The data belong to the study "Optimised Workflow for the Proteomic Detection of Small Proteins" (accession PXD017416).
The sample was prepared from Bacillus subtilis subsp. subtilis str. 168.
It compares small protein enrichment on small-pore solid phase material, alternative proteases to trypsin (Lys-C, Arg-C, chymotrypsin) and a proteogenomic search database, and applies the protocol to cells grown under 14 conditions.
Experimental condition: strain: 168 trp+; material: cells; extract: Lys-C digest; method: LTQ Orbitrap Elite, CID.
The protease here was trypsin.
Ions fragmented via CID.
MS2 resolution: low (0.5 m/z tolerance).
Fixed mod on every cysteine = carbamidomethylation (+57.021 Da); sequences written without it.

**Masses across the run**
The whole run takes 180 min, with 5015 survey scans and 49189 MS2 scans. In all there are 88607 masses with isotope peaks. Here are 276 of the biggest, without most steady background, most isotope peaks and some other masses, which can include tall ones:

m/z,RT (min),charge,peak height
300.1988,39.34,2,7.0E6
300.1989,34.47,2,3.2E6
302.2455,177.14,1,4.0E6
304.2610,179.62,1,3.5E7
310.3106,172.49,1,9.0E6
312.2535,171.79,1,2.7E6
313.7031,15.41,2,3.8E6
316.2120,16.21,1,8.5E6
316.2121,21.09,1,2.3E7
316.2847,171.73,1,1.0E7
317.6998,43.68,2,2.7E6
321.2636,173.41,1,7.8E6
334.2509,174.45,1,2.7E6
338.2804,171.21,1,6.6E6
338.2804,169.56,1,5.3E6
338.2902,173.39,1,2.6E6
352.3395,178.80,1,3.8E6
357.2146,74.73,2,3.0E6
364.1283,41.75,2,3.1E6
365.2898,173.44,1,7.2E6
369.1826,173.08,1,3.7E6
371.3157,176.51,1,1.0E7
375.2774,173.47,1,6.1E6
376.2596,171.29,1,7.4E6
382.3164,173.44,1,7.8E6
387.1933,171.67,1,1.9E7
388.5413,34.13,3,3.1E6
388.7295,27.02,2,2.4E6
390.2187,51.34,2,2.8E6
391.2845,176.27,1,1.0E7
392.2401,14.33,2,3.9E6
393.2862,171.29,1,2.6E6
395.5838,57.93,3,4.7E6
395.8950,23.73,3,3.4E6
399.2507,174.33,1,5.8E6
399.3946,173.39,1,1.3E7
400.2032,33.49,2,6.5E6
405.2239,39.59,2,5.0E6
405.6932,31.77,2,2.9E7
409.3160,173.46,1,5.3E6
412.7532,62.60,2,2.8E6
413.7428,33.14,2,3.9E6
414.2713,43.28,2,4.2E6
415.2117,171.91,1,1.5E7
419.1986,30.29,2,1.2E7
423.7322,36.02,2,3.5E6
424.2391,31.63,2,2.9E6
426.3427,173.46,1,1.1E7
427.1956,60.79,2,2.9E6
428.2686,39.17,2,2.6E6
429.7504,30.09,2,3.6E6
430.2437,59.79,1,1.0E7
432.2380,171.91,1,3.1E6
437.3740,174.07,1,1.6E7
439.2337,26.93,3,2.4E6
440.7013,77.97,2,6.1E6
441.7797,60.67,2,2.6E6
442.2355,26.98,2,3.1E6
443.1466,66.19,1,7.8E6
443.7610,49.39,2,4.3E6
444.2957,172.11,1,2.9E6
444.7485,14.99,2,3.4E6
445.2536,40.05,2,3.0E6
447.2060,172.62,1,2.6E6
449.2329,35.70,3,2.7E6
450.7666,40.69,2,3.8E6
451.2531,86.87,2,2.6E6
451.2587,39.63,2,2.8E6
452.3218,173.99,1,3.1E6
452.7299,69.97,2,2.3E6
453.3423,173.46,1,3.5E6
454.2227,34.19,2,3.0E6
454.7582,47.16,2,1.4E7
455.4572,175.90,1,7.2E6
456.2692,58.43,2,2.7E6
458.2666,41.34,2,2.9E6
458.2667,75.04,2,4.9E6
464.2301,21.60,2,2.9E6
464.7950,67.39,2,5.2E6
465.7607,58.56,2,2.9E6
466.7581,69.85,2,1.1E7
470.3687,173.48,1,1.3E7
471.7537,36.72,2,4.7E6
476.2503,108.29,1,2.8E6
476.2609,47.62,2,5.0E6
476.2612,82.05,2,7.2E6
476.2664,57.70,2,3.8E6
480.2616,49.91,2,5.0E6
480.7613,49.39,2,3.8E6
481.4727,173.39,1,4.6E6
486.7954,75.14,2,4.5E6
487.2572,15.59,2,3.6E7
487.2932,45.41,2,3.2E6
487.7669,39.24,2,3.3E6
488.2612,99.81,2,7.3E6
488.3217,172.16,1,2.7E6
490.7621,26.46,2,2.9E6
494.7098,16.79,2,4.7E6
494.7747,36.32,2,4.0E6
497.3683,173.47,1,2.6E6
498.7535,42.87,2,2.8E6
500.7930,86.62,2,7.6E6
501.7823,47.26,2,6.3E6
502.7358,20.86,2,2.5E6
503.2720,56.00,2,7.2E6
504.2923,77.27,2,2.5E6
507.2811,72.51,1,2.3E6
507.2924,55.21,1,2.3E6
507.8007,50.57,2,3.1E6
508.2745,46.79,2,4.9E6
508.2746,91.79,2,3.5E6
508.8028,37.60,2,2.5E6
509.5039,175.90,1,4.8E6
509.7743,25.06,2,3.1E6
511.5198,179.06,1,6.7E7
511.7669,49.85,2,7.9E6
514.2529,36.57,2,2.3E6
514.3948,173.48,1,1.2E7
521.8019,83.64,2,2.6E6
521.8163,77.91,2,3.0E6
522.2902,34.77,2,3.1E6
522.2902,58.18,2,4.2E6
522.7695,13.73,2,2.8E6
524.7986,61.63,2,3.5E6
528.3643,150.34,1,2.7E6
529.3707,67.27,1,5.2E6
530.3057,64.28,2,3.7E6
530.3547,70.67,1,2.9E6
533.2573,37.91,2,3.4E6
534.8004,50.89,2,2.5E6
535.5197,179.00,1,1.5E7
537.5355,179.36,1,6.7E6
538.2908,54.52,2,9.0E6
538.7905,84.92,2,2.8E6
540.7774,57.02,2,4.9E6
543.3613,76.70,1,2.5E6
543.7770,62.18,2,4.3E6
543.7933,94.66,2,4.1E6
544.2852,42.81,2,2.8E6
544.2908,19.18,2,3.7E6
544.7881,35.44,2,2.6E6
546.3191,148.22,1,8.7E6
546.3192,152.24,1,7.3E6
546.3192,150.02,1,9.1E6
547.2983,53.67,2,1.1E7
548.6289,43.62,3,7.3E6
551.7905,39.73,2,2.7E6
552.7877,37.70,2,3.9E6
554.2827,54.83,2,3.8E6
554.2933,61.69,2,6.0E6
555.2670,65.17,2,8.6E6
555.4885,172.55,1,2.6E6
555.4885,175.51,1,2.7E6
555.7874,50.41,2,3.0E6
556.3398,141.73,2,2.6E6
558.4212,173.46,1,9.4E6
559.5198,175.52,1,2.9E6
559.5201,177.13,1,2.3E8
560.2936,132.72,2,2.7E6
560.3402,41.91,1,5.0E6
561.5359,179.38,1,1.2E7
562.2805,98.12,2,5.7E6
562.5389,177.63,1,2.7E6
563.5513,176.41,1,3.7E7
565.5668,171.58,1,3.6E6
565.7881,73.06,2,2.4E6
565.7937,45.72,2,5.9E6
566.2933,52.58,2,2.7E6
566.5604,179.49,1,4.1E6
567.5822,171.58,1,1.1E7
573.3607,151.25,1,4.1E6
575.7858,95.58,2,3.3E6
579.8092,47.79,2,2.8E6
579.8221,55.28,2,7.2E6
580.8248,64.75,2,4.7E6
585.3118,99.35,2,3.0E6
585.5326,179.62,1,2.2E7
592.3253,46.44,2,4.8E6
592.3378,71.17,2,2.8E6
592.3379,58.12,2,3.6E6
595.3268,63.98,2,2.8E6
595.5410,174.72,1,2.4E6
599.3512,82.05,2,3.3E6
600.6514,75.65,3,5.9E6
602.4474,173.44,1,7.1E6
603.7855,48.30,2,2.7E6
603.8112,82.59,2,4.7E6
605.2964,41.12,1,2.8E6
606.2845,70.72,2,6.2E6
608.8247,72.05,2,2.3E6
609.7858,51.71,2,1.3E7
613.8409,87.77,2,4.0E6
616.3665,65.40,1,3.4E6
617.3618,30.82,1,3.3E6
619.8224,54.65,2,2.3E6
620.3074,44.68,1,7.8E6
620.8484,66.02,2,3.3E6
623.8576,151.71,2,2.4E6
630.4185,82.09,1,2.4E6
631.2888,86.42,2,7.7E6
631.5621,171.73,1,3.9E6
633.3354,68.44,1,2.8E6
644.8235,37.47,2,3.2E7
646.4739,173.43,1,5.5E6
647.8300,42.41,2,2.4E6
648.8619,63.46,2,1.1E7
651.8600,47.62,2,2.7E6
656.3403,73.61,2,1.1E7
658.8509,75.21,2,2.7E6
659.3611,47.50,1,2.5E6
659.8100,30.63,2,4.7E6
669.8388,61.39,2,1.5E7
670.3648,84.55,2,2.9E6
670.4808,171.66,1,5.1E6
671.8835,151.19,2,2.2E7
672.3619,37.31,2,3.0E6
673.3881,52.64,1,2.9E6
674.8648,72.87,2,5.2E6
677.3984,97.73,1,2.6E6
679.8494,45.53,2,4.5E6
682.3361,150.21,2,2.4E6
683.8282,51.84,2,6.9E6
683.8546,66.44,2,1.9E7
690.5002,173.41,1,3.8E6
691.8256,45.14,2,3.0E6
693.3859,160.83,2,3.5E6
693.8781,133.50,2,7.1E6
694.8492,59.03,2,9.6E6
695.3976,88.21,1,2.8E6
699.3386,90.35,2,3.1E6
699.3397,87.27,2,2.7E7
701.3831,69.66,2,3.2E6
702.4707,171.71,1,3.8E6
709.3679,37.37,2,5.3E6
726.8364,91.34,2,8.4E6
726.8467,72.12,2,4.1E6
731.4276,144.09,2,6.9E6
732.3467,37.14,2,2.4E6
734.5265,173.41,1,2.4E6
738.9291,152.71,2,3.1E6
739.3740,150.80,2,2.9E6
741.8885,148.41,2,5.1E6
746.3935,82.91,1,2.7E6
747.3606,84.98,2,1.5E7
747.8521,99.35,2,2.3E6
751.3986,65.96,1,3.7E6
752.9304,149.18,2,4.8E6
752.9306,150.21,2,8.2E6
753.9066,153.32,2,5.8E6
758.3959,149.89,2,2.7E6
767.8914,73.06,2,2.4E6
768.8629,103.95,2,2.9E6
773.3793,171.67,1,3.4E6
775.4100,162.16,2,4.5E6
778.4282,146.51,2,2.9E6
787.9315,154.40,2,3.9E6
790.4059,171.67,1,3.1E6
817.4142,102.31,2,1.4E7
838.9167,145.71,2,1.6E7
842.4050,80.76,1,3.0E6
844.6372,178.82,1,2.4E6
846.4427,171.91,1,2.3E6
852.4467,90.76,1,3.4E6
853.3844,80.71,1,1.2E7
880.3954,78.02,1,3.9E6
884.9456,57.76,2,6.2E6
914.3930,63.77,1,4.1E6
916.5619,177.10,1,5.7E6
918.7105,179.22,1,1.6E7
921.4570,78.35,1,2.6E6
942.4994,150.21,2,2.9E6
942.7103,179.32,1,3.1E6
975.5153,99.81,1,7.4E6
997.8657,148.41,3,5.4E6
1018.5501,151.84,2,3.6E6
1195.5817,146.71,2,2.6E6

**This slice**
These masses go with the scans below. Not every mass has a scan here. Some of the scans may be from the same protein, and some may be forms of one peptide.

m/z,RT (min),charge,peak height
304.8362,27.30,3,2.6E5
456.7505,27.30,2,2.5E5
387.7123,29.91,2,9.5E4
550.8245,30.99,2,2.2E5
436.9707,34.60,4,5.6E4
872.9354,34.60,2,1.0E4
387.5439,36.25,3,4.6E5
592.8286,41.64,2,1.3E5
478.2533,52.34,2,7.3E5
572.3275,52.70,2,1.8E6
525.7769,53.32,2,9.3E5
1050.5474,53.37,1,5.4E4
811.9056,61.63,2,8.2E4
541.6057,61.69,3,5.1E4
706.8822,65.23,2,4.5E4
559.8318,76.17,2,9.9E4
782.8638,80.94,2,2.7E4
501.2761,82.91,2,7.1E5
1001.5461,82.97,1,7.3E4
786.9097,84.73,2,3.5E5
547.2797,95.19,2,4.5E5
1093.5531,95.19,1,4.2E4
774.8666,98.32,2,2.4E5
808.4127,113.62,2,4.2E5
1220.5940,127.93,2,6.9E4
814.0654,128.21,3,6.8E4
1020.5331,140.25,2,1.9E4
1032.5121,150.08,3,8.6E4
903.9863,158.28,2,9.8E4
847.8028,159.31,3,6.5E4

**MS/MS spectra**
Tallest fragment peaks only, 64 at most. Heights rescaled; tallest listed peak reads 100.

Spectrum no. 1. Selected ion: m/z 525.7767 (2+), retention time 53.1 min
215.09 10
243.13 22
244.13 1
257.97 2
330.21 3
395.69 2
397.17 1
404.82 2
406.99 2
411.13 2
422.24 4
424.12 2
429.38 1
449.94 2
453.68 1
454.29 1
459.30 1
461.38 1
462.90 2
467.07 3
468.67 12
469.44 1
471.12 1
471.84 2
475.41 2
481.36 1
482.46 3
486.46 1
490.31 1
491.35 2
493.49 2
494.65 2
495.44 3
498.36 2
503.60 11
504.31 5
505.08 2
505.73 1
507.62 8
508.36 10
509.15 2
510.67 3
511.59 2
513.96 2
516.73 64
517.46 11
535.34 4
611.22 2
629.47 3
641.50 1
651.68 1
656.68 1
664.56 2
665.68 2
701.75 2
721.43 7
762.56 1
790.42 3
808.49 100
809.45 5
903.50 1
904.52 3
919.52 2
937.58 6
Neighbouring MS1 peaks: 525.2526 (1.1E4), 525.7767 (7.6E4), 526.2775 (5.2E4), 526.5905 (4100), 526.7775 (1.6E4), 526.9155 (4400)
Ions assigned: {"y3 +FQK": 422.24, "y4 +L": 535.34, "y6 +GE": 721.43, "y7 +S": 808.49, "y7^2": 404.82, "y8 +E": 937.58, "b2 +IE": 243.13, "b3 +S": 330.21, "b6 +GEL": 629.47, "b8 +FQ": 904.52, "y7-H2O": 790.42, "b5-H2O": 498.36, "a2": 215.09, "prec-H2O^2": 516.73, "y7 iso1": 809.45}
Putative peptide: IESGELFQK
Est. probability: 99%
Not ruled out: none
Source protein: 2-oxoglutarate dehydrogenase E1 component (odhA, P23129)

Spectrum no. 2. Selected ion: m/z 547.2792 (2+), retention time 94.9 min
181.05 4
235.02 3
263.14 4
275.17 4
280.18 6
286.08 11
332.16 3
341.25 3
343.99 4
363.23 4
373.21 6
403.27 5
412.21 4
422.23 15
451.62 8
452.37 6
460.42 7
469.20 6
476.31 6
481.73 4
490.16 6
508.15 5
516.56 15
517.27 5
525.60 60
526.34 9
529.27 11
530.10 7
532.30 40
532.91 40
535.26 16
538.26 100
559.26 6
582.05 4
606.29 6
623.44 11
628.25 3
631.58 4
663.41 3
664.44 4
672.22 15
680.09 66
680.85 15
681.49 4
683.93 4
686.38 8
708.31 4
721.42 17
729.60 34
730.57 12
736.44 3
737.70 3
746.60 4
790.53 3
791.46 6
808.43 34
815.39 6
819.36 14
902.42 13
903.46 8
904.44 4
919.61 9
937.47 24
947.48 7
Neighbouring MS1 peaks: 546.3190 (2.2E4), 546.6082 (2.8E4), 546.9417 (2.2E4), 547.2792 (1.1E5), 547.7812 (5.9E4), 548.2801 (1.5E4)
Against scan 1, the neutral mass is about 43.00 Da heavier. The peaks in common include that scan's y3, y4, y6, y7 and y8. Moved by the same mass: scan 1's b2 to 286.08, b3 to 373.21, b6 to 672.22, b8 to 947.48.
Ions assigned: {"y2 +QK": 275.17, "y3 +F": 422.23, "y4 +L": 535.26, "y5 +E": 664.44, "y6 +G": 721.42, "y7 +S": 808.43, "y8 +E": 937.47, "y8^2": 469.20, "b2 +[Carbamyl]-IE": 286.08, "b3 +S": 373.21, "b5 +GE": 559.26, "b6 +L": 672.22, "b7 +F": 819.36, "b8 +Q": 947.48, "y4-H2O": 517.27, "b4-H2O": 412.21, "prec-H2O^2": 538.26}
Putative peptide: [Carbamyl]-IESGELFQK
Est. probability: 90%
Not ruled out: none
Source protein: 2-oxoglutarate dehydrogenase E1 component (odhA, P23129)

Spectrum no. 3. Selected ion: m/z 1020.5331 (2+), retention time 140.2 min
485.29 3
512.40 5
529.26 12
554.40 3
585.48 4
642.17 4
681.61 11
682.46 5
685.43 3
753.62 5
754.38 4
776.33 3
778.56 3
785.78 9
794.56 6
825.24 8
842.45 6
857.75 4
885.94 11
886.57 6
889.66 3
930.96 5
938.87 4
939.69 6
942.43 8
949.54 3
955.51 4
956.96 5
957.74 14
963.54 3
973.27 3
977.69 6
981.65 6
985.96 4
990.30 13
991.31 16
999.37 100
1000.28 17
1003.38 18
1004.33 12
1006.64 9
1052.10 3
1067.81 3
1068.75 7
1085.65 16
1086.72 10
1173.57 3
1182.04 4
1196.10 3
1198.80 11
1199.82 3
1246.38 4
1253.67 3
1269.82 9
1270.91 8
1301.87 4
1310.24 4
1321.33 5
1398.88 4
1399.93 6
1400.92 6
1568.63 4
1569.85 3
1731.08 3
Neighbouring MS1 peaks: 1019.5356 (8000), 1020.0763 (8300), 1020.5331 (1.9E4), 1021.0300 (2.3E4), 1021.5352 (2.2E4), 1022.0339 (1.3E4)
Ions assigned: {"y5": 681.61, "y6 +L": 794.56, "y7 +Y": 957.74, "y8 +Q": 1085.65, "y9 +I": 1198.80, "y10 +A": 1269.82, "y11 +E": 1398.88, "y15^2": 885.94, "y16^2 +I": 942.43, "b5": 529.26, "b8 +LEA": 842.45, "b9 +I": 955.51, "b15": 1731.08, "y7-H2O": 939.69, "y8-H2O": 1067.81, "y8-NH3": 1068.75, "b5-NH3": 512.40, "y5 iso1": 682.46, "y8 iso1": 1086.72, "y9 iso1": 1199.82, "y10 iso1": 1270.91}
Putative peptide: [Carbamyl]-NISNGLEAIQYLRNTYK
Est. probability: 70%
Not ruled out: none
Source protein: 2-oxoglutarate dehydrogenase E1 component (odhA, P23129), if the peptide is right

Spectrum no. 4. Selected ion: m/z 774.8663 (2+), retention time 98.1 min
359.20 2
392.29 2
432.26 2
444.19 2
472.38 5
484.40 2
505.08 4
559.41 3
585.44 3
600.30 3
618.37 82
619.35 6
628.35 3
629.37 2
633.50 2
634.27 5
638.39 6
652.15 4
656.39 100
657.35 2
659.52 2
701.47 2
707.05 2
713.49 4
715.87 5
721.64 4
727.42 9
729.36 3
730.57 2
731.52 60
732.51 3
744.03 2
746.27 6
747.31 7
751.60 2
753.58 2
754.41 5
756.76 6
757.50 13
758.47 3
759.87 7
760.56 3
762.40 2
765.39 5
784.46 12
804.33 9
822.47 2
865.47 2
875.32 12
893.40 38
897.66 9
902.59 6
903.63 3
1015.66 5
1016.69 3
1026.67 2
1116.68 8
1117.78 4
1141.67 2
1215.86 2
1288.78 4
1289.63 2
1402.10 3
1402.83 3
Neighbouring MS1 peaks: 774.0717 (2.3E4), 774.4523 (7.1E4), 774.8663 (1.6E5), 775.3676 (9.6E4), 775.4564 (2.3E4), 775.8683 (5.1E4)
Ions assigned: {"y5": 559.41, "y6 +P": 656.39, "y7 +A": 727.42, "y8 +G": 784.46, "y9 +L": 897.66, "y11 +DE": 1141.67, "y12 +F": 1288.78, "b5": 652.15, "b6 +L": 765.39, "b7 +G": 822.47, "b8 +A": 893.40, "y4-H2O": 444.19, "y6-H2O": 638.39, "b5-H2O": 634.27, "b6-H2O": 747.31, "b7-H2O": 804.33, "b8-H2O": 875.32, "y6 iso1": 657.35}
Putative peptide: EMFDELGAPPSDIK
Est. probability: 99%
Not ruled out: none
Source protein: 2-oxoglutarate dehydrogenase E1 component (odhA, P23129)

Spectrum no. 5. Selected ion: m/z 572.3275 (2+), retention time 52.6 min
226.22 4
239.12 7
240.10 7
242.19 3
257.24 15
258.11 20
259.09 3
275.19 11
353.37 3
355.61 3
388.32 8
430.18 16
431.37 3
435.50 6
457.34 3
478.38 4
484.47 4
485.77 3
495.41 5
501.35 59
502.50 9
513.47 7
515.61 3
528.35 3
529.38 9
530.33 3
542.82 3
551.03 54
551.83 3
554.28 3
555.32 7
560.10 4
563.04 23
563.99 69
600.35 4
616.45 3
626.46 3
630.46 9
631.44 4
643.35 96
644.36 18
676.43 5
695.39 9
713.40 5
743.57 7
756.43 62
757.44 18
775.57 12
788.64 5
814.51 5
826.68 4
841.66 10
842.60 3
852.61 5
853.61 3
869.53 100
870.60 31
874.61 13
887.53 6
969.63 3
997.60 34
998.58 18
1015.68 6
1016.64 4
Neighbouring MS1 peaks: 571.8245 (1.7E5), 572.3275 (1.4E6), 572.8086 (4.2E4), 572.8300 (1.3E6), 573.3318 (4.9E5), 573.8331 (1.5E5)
Ions assigned: {"y2 +QK": 275.19, "y3 +I": 388.32, "y4 +L": 501.35, "y5 +D": 616.45, "y7 +TA": 788.64, "y8 +V": 887.53, "b4": 457.34, "b5 +A": 528.35, "b6 +D": 643.35, "b7 +L": 756.43, "b8 +I": 869.53, "b9 +Q": 997.60, "y2-NH3": 258.11, "b2-H2O": 239.12, "b2-NH3": 240.10, "a9": 969.63, "b2 or y2-H2O": 257.24, "y4 iso1": 502.50, "b6 iso1": 644.36, "b7 iso1": 757.44, "b8 iso1": 870.60, "b9 iso1": 998.58}
Putative peptide: [Carbamyl]-GRVTADLIQK
Est. probability: 65%
Not ruled out: none
Source protein: 2-oxoglutarate dehydrogenase E1 component (odhA, P23129), if the peptide is right

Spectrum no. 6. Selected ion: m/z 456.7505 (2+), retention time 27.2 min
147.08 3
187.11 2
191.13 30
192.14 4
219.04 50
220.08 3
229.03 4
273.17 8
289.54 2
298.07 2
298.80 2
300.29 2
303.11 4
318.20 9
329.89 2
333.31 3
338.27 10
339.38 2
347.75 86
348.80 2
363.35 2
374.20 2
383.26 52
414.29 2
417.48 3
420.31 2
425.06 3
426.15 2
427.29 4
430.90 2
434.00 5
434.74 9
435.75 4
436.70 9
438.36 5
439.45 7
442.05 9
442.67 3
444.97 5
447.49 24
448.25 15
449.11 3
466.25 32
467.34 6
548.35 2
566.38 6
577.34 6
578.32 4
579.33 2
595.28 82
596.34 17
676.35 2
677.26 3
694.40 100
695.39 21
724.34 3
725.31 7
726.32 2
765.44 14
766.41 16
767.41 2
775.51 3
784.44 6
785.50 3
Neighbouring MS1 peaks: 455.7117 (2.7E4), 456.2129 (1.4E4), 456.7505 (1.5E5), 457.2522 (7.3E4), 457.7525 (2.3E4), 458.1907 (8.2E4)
Ions assigned: {"y1 +K": 147.08, "y3 +YR": 466.25, "y4 +E": 595.28, "y5 +V": 694.40, "y5^2": 347.75, "y6 +A": 765.44, "y6^2": 383.26, "b2 +FA": 219.04, "b3 +V": 318.20, "b6 +EYR": 766.41, "y4-H2O": 577.34, "y5-H2O": 676.35, "a2": 191.13, "y3 iso1": 467.34, "y4 iso1": 596.34, "y5 iso1": 695.39, "b6 iso1": 767.41}
Putative peptide: FAVEYRK
Est. probability: 99%
Not ruled out: none
Source protein: 2-oxoglutarate dehydrogenase E1 component (odhA, P23129)

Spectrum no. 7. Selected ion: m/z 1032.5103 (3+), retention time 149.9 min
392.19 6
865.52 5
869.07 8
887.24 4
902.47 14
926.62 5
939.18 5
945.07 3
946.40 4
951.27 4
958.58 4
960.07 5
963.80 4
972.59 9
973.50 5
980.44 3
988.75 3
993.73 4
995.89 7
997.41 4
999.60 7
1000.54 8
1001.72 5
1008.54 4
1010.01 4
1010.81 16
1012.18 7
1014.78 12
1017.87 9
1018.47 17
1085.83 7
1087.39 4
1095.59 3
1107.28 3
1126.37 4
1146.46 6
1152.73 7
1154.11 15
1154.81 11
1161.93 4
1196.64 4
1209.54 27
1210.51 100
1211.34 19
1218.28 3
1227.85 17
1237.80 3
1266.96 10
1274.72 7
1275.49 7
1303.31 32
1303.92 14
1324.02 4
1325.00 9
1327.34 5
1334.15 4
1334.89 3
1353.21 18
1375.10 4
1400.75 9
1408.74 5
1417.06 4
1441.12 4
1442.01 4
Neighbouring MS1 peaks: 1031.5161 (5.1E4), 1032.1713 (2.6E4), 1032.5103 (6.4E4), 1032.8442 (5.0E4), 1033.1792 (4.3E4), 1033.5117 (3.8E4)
Ions assigned: {"y8": 865.52, "y10 +TE": 1095.59, "y11 +T": 1196.64, "y13 +GF": 1400.75, "y18^2": 972.59, "y20^2 +II": 1085.83, "y21^2 +H": 1154.11, "y22^2 +I": 1210.51, "y24^2 +GA": 1274.72, "y26^3 +VG": 902.47, "b3 +[Carbamyl]-GYQ": 392.19, "b9": 926.62, "b11 +II": 1152.73, "y25^2 or b25^2": 1303.31}
Putative peptide: [Carbamyl]-GYQVGGAIHIIANNMIGFTTESAESRSTK
Est. probability: 35%
Not ruled out: none
Source protein: 2-oxoglutarate dehydrogenase E1 component (odhA, P23129), if the peptide is right

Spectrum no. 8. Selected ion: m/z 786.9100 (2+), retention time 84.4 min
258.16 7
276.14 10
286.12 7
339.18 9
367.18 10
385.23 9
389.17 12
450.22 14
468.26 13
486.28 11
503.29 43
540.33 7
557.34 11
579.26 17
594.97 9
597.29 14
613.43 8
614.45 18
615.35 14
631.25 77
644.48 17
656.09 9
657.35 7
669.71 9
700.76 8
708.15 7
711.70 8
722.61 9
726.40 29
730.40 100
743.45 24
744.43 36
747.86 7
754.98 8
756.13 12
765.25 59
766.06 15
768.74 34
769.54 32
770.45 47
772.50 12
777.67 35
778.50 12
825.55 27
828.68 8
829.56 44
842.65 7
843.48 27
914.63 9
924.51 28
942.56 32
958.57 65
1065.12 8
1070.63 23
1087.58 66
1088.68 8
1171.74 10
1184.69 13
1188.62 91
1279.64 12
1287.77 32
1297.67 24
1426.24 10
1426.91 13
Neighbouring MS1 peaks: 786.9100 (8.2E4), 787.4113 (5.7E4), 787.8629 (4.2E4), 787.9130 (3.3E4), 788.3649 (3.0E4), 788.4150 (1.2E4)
Ions assigned: {"y2 +EK": 276.14, "y3 +I": 389.17, "y4 +N": 503.29, "y5 +Q": 631.25, "y6 +V": 730.40, "y7 +V": 829.56, "y8 +E": 958.57, "y9 +E": 1087.58, "y10 +T": 1188.62, "y10^2": 594.97, "y11 +V": 1287.77, "y11^2": 644.48, "y13^2 +GV": 722.61, "b3 +EGV": 286.12, "b4 +V": 385.23, "b5 +T": 486.28, "b6 +E": 615.35, "b7 +E": 744.43, "b8 +V": 843.48, "b9 +V": 942.56, "b10 +Q": 1070.63, "b11 +N": 1184.69, "b12 +I": 1297.67, "y5-H2O": 613.43, "y5-NH3": 614.45, "b4-H2O": 367.18, "b5-H2O": 468.26, "b6-H2O": 597.29, "b7-H2O": 726.40, "b9-H2O": 924.51, "b12-H2O": 1279.64, "prec-H2O^2": 777.67, "y9 iso1": 1088.68}
Putative peptide: EGVVTEEVVQNIEK
Est. probability: 99%
Not ruled out: none
Source protein: 2-oxoglutarate dehydrogenase E1 component (odhA, P23129)

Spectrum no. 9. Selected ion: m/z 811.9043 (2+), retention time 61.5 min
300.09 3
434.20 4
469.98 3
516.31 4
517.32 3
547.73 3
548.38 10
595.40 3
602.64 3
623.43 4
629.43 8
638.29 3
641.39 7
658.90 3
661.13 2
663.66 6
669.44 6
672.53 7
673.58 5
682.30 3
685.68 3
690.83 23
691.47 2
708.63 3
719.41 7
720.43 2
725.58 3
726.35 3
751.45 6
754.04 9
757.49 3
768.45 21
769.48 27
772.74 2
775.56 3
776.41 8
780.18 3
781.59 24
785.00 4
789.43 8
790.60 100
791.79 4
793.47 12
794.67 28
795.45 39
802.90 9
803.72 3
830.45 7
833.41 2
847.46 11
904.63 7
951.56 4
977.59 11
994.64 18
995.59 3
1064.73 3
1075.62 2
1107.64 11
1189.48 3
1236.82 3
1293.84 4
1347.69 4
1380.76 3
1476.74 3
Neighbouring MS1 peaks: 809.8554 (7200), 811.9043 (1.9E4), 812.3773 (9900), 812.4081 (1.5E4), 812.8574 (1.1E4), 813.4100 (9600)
Compared with scan 1, the neutral mass is about 572.26 Da heavier. Shared peaks include scan 1's b6 and b8. Shifted by that mass, divided by the ion's charge: scan 1's y3 to 994.64 (y8 here), y4 to 1107.64 (y9 here), y6 to 1293.84 (y11 here), y7 to 1380.76 (y12 here), y7^2 to 690.83 (y12^2 here).
Ions assigned: {"y4": 434.20, "y5 +N": 548.38, "y6 +K[Carbamyl]": 719.41, "y7 +Q": 847.46, "y8 +F": 994.64, "y9 +L": 1107.64, "y10 +E": 1236.82, "y11 +G": 1293.84, "y12 +S": 1380.76, "y12^2": 690.83, "b5": 516.31, "b6 +L": 629.43, "b7 +F": 776.41, "b8 +Q": 904.63, "b9 +K[Carbamyl]": 1075.62, "b12 +NSA": 1347.69, "b13 +E": 1476.74, "y7-NH3": 830.45, "y8-NH3": 977.59, "prec-H2O^2": 802.90, "y6 iso1": 720.43, "y8 iso1": 995.59}
Putative peptide: IESGELFQK[Carbamyl]NSAEK
Est. probability: 90%
Not ruled out: none
Source protein: 2-oxoglutarate dehydrogenase E1 component (odhA, P23129)

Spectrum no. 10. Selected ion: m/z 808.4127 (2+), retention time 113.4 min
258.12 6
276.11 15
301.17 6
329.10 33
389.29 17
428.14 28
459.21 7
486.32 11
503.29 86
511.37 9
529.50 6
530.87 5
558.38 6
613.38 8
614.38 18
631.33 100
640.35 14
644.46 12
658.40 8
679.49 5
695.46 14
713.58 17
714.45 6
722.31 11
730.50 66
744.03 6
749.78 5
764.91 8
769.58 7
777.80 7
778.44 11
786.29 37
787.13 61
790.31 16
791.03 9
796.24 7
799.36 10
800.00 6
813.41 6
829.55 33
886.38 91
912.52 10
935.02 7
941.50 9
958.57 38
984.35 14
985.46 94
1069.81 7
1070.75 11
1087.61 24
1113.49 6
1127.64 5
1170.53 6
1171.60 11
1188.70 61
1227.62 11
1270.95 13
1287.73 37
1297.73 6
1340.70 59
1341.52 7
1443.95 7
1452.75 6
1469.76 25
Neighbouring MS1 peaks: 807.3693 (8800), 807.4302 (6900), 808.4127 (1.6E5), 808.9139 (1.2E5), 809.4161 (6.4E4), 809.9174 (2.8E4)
Relative to scan 8, the neutral mass is about 43.01 Da heavier. The peaks in common include scan 8's y6, y7, y8, y9, y10, y11, y11^2 and y13^2. Shifted by that mass: that scan's b3 to 329.10, b4 to 428.14, b6 to 658.40, b8 to 886.38, b9 to 985.46.
Ions assigned: {"y2 +EK": 276.11, "y3 +I": 389.29, "y4 +N": 503.29, "y5 +Q": 631.33, "y6 +V": 730.50, "y7 +V": 829.55, "y8 +E": 958.57, "y9 +E": 1087.61, "y10 +T": 1188.70, "y11 +V": 1287.73, "y11^2": 644.46, "y13^2 +GV": 722.31, "b3 +[Carbamyl]-EGV": 329.10, "b4 +V": 428.14, "b6 +TE": 658.40, "b8 +EV": 886.38, "b9 +V": 985.46, "b10 +Q": 1113.49, "b11 +N": 1227.62, "b12 +I": 1340.70, "b13 +E": 1469.76, "y2-H2O": 258.12, "y4-NH3": 486.32, "y5-H2O": 613.38, "y5-NH3": 614.38, "y8-NH3": 941.50, "y10-NH3": 1171.60, "y13-H2O^2": 713.58, "b5-H2O": 511.37, "b6-H2O": 640.35, "b13-NH3": 1452.75, "a3": 301.17, "prec-H2O^2": 799.36, "b12 iso1": 1341.52}
Putative peptide: [Carbamyl]-EGVVTEEVVQNIEK
Est. probability: 90%
Not ruled out: none
Source protein: 2-oxoglutarate dehydrogenase E1 component (odhA, P23129)

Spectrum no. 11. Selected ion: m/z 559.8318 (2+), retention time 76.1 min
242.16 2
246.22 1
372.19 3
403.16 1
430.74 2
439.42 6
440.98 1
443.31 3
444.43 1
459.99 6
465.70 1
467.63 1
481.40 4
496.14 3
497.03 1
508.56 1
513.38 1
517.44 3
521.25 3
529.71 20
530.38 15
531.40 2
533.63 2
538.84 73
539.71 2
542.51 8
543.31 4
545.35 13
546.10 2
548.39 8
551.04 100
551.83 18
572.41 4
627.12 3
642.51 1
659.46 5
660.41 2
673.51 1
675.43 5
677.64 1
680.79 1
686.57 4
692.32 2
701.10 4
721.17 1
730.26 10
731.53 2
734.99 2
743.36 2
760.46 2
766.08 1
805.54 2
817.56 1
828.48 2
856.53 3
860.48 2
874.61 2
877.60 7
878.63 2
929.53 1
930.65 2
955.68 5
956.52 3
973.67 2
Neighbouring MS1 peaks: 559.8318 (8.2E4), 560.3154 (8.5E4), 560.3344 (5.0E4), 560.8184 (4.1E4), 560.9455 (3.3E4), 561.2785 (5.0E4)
Ions assigned: {"y4": 530.38, "y5 +E": 659.46, "y6 +A": 730.26, "y7 +F": 877.60, "y7^2": 439.42, "b6": 760.46, "y8-NH3": 973.67, "b3-NH3": 372.19, "b4-NH3": 443.31, "b5-NH3": 572.41, "b7-NH3": 856.53, "b8-NH3": 955.68, "prec-H2O^2": 551.04, "b4-NH3 iso1": 444.43, "y4 iso1": 531.40, "y5 iso1": 660.41, "y7 iso1": 878.63, "b8-NH3 iso1": 956.52}
Putative peptide: QIFAEK[Carbamyl]LVK
Est. probability: 90%
Not ruled out: none
Source protein: 2-oxoglutarate dehydrogenase E1 component (odhA, P23129)

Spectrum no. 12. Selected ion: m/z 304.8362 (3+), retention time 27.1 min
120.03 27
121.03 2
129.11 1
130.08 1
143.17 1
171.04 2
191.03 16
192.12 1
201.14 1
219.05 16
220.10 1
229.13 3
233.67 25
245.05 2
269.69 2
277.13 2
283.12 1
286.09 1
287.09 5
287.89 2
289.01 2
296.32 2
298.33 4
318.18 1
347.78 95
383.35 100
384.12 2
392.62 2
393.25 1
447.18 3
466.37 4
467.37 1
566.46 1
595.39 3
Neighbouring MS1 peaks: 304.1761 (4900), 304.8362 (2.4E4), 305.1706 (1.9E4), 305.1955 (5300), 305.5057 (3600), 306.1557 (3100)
The same neutral mass as scan 6, at another charge and at about the same time. Recurring here: scan 6's b2, y3, y4, y5^2 and y6^2.
Ions assigned: {"y3 +YRK": 466.37, "y3^2": 233.67, "y4 +E": 595.39, "y4^2": 298.33, "y5^2 +V": 347.78, "y6^2 +A": 383.35, "b2 +FA": 219.05, "b4 +VE": 447.18, "a2": 191.03, "F immonium": 120.03, "y3 iso1": 467.37}
Putative peptide: FAVEYRK
Est. probability: 99%
Not ruled out: none
Source protein: 2-oxoglutarate dehydrogenase E1 component (odhA, P23129)

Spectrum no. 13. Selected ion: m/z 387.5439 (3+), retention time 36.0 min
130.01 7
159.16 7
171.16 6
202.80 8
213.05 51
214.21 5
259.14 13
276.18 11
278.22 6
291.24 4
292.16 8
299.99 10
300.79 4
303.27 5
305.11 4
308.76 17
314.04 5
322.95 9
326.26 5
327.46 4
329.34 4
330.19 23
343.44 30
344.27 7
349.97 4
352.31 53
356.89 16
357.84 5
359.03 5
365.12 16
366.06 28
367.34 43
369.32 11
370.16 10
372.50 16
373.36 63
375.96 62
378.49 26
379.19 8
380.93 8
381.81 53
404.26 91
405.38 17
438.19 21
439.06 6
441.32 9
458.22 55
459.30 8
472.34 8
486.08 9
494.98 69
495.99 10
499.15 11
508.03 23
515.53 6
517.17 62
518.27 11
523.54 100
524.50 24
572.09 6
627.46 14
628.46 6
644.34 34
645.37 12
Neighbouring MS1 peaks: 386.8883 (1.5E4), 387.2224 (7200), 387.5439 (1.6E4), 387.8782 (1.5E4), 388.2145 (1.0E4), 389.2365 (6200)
Ions assigned: {"y2 +RK": 303.27, "y3 +T": 404.26, "y4 +L": 517.17, "y4^2": 259.14, "y5^2 +W": 352.31, "y7^2 +RE": 494.98, "b2 +[Carbamyl]-ER": 329.34, "b3 +E": 458.22, "b4 +W": 644.34, "b4^2": 322.95, "b5^2 +L": 379.19, "b7^2 +TR": 508.03, "prec-H2O^3": 381.81, "W immonium": 159.16, "y3 iso1": 405.38, "b3 iso1": 459.30, "y4 iso1": 518.27, "b4 iso1": 645.37}
Putative peptide: [Carbamyl]-EREWLTRK
Est. probability: 80%
Not ruled out: none
Source protein: 2-oxoglutarate dehydrogenase E1 component (odhA, P23129), if the peptide is right

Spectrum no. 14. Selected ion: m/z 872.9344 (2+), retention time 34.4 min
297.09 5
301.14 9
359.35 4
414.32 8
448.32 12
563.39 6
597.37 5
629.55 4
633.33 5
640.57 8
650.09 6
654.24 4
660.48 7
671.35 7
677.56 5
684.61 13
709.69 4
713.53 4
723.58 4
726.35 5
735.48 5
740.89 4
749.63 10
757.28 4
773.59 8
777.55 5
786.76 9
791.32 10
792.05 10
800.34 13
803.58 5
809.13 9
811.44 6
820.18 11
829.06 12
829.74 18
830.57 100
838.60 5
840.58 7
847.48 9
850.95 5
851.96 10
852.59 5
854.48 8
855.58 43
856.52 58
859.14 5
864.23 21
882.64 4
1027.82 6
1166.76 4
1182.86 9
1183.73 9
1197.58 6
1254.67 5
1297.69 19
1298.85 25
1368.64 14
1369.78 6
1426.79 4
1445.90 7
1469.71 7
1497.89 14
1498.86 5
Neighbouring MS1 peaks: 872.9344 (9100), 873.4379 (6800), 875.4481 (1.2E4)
Ions assigned: {"y4": 448.32, "y5 +D": 563.39, "b2 +YH": 301.14, "b3 +L": 414.32, "b10": 1182.86, "b11 +D": 1297.69, "b12 +A": 1368.64, "b13 +E": 1497.89, "b13^2": 749.63, "y3-H2O": 359.35, "y13-H2O": 1426.79, "a13": 1469.71, "prec-H2O^2": 864.23, "b12 iso1": 1369.78, "b13 iso1": 1498.86}
Putative peptide: YHLGANRELQDAETK
Est. probability: 99%
Not ruled out: none
Source protein: 2-oxoglutarate dehydrogenase E1 component (odhA, P23129)

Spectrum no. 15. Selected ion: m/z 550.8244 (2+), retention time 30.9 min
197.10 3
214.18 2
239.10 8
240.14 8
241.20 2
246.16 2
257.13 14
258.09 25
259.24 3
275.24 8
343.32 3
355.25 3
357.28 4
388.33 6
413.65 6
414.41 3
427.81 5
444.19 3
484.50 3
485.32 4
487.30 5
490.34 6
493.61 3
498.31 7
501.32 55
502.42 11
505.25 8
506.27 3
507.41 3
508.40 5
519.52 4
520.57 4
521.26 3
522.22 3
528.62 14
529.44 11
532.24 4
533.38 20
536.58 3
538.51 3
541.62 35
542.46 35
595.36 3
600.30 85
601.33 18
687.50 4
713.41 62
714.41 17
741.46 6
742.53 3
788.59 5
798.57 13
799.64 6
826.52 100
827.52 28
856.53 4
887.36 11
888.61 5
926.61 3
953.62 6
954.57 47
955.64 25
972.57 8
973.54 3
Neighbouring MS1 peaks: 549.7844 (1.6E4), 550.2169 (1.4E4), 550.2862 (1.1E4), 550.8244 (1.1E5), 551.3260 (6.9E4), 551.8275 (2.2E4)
Ions assigned: {"y2 +QK": 275.24, "y3 +I": 388.33, "y4 +L": 501.32, "y6 +AD": 687.50, "y7 +T": 788.59, "b2 +GR": 214.18, "b5 +VTA": 485.32, "b6 +D": 600.30, "b7 +L": 713.41, "b8 +I": 826.52, "b9 +Q": 954.57, "y2-H2O": 257.13, "y2-NH3": 258.09, "b2-NH3": 197.10, "prec-H2O^2": 541.62, "y4 iso1": 502.42, "b6 iso1": 601.33, "b7 iso1": 714.41, "b8 iso1": 827.52, "b9 iso1": 955.64}
Putative peptide: GRVTADLIQK
Est. probability: 99%
Not ruled out: none
Source protein: 2-oxoglutarate dehydrogenase E1 component (odhA, P23129)

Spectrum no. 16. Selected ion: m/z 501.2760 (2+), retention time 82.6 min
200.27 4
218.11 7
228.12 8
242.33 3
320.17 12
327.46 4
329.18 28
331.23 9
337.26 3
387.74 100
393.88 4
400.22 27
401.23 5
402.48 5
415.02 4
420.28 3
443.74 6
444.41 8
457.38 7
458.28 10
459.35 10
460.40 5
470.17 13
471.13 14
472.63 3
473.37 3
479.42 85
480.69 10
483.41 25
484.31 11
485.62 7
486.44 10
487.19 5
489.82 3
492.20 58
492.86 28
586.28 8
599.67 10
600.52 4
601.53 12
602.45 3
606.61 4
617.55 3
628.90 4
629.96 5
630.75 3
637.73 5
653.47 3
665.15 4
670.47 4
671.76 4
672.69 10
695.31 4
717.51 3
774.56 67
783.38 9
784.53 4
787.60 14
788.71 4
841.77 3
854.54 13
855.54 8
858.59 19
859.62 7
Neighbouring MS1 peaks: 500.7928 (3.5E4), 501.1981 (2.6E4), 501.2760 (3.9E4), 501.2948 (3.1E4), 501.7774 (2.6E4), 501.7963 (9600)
Ions assigned: {"y3 +ICK": 420.28, "y7": 774.56, "y7^2": 387.74, "b2 +[Carbamyl]-AI": 228.12, "b5 +PAS": 483.41, "a2": 200.27, "prec-H2O^2": 492.20}
Putative peptide: [Carbamyl]-AIPASVICK
Est. probability: 85%
Not ruled out: none
Source protein: 2-oxoglutarate dehydrogenase E1 component (odhA, P23129)

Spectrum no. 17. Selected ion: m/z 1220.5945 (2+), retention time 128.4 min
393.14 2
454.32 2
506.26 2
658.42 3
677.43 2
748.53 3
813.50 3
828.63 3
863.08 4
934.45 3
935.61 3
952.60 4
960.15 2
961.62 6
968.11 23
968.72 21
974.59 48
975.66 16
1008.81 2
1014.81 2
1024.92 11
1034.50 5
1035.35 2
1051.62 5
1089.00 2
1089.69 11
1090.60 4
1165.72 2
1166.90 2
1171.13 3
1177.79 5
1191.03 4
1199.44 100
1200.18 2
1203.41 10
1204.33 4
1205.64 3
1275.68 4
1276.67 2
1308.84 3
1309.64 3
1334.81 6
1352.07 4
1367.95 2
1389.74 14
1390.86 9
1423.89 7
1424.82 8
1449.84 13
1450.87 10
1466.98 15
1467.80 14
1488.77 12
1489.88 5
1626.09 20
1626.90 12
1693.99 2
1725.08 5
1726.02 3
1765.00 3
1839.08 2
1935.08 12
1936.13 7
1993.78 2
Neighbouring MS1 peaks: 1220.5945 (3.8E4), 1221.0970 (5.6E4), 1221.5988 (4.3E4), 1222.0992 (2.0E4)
Ions assigned: {"y6": 677.43, "y7 +A": 748.53, "y9 +PE": 974.59, "y10 +D": 1089.69, "y12 +AD": 1275.68, "y13 +N": 1389.74, "y14 +V": 1488.77, "y15^2 +H": 813.50, "y16^2 +V": 863.08, "y18 +PI": 1935.08, "y18^2": 968.11, "y19^2 +I": 1024.92, "b3 +[Carbamyl]-GYE": 393.14, "b4 +I": 506.26, "b8": 952.60, "b9 +V": 1051.62, "b10 +N": 1165.72, "b13 +ADD": 1466.98, "b8-H2O": 934.45, "b12-NH3": 1334.81, "b13-NH3": 1449.84, "y9 iso1": 975.66, "y10 iso1": 1090.60, "b10 iso1": 1166.90, "y12 iso1": 1276.67, "y13 iso1": 1390.86, "b13-NH3 iso1": 1450.87, "b13 iso1": 1467.80, "y14 iso1": 1489.88, "y18 iso1": 1936.13}
Putative peptide: [Carbamyl]-GYEIPIVHVNADDPEACLSAVK
Est. probability: 80%
Not ruled out: none
Source protein: 2-oxoglutarate dehydrogenase E1 component (odhA, P23129), if the peptide is right

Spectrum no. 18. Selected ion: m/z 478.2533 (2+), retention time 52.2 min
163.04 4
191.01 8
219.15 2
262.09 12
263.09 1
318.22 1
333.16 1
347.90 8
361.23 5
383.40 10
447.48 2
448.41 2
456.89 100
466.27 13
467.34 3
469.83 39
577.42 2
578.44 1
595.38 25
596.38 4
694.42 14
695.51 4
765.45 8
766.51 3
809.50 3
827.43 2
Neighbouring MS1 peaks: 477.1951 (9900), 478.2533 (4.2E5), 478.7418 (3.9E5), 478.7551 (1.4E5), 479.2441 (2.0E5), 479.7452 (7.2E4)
Compared with scan 12, this peptide measures about 43.01 Da heavier. Shared peaks include that scan's y3, y4, y5^2 and y6^2. Moved by the same mass: scan 12's b2 to 262.09.
Ions assigned: {"y3 +YRK": 466.27, "y4 +E": 595.38, "y5 +V": 694.42, "y5^2": 347.90, "y6 +A": 765.45, "y6^2": 383.40, "b1 +[Carbamyl]-F": 191.01, "b2 +A": 262.09, "b3 +V": 361.23, "b6 +EYR": 809.50, "a1": 163.04, "y3 iso1": 467.34, "y4 iso1": 596.38, "y5 iso1": 695.51, "y6 iso1": 766.51}
Putative peptide: [Carbamyl]-FAVEYRK
Est. probability: 85%
Not ruled out: none
Source protein: 2-oxoglutarate dehydrogenase E1 component (odhA, P23129)

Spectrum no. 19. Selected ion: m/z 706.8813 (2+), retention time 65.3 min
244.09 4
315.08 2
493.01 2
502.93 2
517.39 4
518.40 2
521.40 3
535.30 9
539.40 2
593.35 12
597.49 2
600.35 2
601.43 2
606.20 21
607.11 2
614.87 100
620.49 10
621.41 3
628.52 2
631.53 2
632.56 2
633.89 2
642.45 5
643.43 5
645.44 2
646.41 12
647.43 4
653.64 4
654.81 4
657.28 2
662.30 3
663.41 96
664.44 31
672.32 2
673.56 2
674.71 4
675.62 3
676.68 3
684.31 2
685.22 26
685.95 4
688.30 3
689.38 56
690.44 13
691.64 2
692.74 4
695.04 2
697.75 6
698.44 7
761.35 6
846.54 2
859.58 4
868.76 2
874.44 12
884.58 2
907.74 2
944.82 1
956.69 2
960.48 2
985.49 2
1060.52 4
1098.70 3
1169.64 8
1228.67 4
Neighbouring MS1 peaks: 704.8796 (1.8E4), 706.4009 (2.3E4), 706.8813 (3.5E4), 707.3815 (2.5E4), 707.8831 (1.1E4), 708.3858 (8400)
Ions assigned: {"y2 +PK": 244.09, "y6": 761.35, "y7 +I": 874.44, "y9 +SV": 1060.52, "y11 +PA": 1228.67, "y11^2": 614.87, "b6": 539.40, "b10": 1098.70, "b11 +A": 1169.64, "b6-H2O": 521.40}
Putative peptide: AIPASVICK[Carbamyl]DAPK
Est. probability: 80%
Not ruled out: none
Source protein: 2-oxoglutarate dehydrogenase E1 component (odhA, P23129), if the peptide is right

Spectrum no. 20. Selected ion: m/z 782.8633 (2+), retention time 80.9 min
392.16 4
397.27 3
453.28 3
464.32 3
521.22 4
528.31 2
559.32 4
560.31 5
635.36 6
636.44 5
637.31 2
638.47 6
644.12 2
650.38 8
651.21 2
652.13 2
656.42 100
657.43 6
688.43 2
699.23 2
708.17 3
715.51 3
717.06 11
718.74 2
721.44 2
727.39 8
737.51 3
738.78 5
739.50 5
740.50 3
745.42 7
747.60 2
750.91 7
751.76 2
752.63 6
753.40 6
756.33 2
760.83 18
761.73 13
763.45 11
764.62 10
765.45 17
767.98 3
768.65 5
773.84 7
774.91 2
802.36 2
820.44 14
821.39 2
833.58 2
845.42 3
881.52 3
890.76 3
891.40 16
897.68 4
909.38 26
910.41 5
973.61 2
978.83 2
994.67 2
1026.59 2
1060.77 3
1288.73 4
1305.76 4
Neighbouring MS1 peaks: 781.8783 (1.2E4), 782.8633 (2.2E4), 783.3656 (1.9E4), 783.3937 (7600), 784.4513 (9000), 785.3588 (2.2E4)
Relative to scan 4, the neutral mass is about 15.99 Da heavier. Shared peaks include scan 4's y5, y6, y7 and y12. Shifted by that mass: that scan's b8 to 909.38.
Ions assigned: {"y5": 559.32, "y6 +P": 656.42, "y7 +A": 727.39, "y10 +ELG": 1026.59, "y12 +FD": 1288.73, "b8": 909.38, "b4-H2O": 521.22, "b5-H2O": 650.38, "b6-H2O": 763.45, "b7-H2O": 820.44, "b8-H2O": 891.40, "b5-H2O iso1": 651.21, "y6 iso1": 657.43, "b7-H2O iso1": 821.39, "b8 iso1": 910.41}
Putative peptide: EM[Oxidation]FDELGAPPSDIK
Est. probability: 99%
Not ruled out: none
Source protein: 2-oxoglutarate dehydrogenase E1 component (odhA, P23129)

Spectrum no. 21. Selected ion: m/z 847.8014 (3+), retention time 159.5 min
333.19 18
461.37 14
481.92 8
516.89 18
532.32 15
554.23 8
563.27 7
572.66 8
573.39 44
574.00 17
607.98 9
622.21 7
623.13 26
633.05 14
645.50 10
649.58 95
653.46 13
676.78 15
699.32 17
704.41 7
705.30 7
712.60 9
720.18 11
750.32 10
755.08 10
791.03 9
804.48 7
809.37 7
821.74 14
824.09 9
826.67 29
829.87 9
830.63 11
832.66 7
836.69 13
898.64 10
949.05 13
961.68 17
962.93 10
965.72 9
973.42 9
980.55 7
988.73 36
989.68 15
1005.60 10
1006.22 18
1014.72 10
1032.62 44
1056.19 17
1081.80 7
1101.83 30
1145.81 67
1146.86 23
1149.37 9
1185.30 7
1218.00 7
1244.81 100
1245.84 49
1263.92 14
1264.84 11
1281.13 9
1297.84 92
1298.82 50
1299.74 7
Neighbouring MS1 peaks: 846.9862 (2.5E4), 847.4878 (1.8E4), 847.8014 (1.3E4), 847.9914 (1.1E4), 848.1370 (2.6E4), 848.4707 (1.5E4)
Ions assigned: {"y3 +SVK": 333.19, "y4 +Q": 461.37, "y5 +A": 532.32, "y6 +I": 645.50, "y9 +DDI": 988.73, "y10 +L": 1101.83, "y12 +PV": 1297.84, "y12^2": 649.58, "y13^2 +V": 699.32, "y15^2 +AL": 791.03, "b8": 961.68, "b9 +A": 1032.62, "b9^2": 516.89, "b10 +L": 1145.81, "b10^2": 573.39, "b11 +V": 1244.81, "b11^2": 623.13, "b17^2": 949.05, "b18^2 +I": 1005.60, "b9-H2O": 1014.72, "y9 iso1": 989.68, "b10 iso1": 1146.86, "b11 iso1": 1245.84, "y12 iso1": 1298.82}
Putative peptide: [Carbamyl]-RFSIEGLDALVPVLDDIIAQSVK
Est. probability: 70%
Not ruled out: none
Source protein: 2-oxoglutarate dehydrogenase E1 component (odhA, P23129), if the peptide is right

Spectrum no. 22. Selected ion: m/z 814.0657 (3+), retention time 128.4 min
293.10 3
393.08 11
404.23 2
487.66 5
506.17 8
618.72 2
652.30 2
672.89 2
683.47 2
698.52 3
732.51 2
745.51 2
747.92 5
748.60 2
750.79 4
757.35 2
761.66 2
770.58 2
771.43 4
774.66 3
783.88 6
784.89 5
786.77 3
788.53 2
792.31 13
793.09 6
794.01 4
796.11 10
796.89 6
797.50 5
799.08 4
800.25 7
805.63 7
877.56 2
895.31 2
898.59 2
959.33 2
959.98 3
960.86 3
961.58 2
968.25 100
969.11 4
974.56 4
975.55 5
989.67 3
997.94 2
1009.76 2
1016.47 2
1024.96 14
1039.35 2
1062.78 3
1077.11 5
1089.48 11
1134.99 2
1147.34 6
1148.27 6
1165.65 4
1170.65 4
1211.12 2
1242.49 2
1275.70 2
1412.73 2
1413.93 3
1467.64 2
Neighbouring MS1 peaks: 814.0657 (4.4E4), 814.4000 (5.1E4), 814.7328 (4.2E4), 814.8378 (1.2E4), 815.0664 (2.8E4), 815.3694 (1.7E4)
Ions assigned: {"y4": 404.23, "y9": 974.56, "y9^2": 487.66, "y10 +D": 1089.48, "y18^2": 968.25, "y19^2 +I": 1024.96, "y21^2 +YE": 1170.65, "b3 +[Carbamyl]-GYE": 393.08, "b4 +I": 506.17, "b10": 1165.65, "b11^2 +A": 618.72}
Putative peptide: [Carbamyl]-GYEIPIVHVNADDPEACLSAVK
Est. probability: 85%
Not ruled out: none
Source protein: 2-oxoglutarate dehydrogenase E1 component (odhA, P23129)

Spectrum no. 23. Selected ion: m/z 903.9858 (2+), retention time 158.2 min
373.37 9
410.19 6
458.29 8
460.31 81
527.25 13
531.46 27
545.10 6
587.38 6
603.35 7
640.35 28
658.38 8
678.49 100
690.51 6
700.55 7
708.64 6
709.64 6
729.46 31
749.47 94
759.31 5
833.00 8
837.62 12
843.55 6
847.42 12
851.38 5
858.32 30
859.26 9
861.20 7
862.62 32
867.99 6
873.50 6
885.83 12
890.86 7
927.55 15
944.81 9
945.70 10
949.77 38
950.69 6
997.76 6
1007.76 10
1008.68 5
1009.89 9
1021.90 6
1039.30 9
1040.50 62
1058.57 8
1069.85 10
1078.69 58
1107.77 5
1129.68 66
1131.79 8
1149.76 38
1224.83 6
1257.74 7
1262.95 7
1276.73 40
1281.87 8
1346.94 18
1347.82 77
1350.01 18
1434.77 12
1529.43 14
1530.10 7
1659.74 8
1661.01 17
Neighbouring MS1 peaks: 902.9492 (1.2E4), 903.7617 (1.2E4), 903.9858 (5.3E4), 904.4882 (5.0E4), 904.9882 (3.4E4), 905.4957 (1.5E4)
Ions assigned: {"y3 +ILK": 373.37, "y4 +S": 460.31, "y5 +A": 531.46, "y6 +F": 678.49, "y7 +A": 749.47, "y8 +L": 862.62, "y9 +S": 949.77, "y10 +E": 1078.69, "y11 +A": 1149.76, "y12 +L": 1262.95, "y13 +S": 1350.01, "y15^2 +EW": 833.00, "b3 +[Carbamyl]-VEW": 458.29, "b5 +SL": 658.38, "b6 +A": 729.46, "b7 +E": 858.32, "b8 +S": 945.70, "b9 +L": 1058.57, "b10 +A": 1129.68, "b11 +F": 1276.73, "b12 +A": 1347.82, "b13 +S": 1434.77, "b15 +IL": 1661.01, "y11-H2O": 1131.79, "b4-H2O": 527.25, "b5-H2O": 640.35, "b8-H2O": 927.55, "b7 iso1": 859.26, "y9 iso1": 950.69}
Putative peptide: [Carbamyl]-VEWSLAESLAFASILK
Est. probability: 90%
Not ruled out: none
Source protein: 2-oxoglutarate dehydrogenase E1 component (odhA, P23129)

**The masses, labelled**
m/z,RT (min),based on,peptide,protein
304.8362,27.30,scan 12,FAVEYRK,odhA
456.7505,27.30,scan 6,FAVEYRK,odhA
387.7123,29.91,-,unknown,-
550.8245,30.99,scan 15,GRVTADLIQK,odhA
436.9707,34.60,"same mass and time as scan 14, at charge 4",YHLGANRELQDAETK,odhA
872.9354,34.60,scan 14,YHLGANRELQDAETK,odhA
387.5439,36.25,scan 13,[Carbamyl]-EREWLTRK (uncertain),"odhA, if the peptide is right"
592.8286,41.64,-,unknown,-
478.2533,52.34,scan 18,[Carbamyl]-FAVEYRK,odhA
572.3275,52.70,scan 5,[Carbamyl]-GRVTADLIQK (uncertain),"odhA, if the peptide is right"
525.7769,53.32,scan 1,IESGELFQK,odhA
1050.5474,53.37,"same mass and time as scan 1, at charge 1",IESGELFQK,odhA
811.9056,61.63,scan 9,IESGELFQK[Carbamyl]NSAEK,odhA
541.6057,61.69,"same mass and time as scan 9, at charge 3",IESGELFQK[Carbamyl]NSAEK,odhA
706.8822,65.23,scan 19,AIPASVICK[Carbamyl]DAPK (uncertain),"odhA, if the peptide is right"
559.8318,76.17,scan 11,QIFAEK[Carbamyl]LVK,odhA
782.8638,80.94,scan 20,EM[Oxidation]FDELGAPPSDIK,odhA
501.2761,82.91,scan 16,[Carbamyl]-AIPASVICK,odhA
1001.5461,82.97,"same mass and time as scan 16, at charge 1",[Carbamyl]-AIPASVICK,odhA
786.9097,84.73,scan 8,EGVVTEEVVQNIEK,odhA
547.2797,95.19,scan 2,[Carbamyl]-IESGELFQK,odhA
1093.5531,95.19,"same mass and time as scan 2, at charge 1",[Carbamyl]-IESGELFQK,odhA
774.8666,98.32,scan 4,EMFDELGAPPSDIK,odhA
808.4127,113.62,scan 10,[Carbamyl]-EGVVTEEVVQNIEK,odhA
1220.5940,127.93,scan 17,[Carbamyl]-GYEIPIVHVNADDPEACLSAVK (uncertain),"odhA, if the peptide is right"
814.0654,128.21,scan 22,[Carbamyl]-GYEIPIVHVNADDPEACLSAVK,odhA
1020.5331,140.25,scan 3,[Carbamyl]-NISNGLEAIQYLRNTYK (uncertain),"odhA, if the peptide is right"
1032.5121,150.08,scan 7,[Carbamyl]-GYQVGGAIHIIANNMIGFTTESAESRSTK (only a guess),"odhA, if the peptide is right"
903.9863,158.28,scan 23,[Carbamyl]-VEWSLAESLAFASILK,odhA
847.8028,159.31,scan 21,[Carbamyl]-RFSIEGLDALVPVLDDIIAQSVK (uncertain),"odhA, if the peptide is right"

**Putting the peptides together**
- Scans 1, 2, 4, 6, 8, 9, 10, 11, 12, 14, 15, 16, 18, 20, 22 and 23: 11 peptides of 2-oxoglutarate dehydrogenase E1 component (odhA, P23129). These scans cover residues 43-56, 65-74, 122-130, 174-187, 297-311, 419-447, 490-512 and 595-610 of its 944 residues. Scans 3, 5, 7, 13, 17, 19 and 21 may belong here too.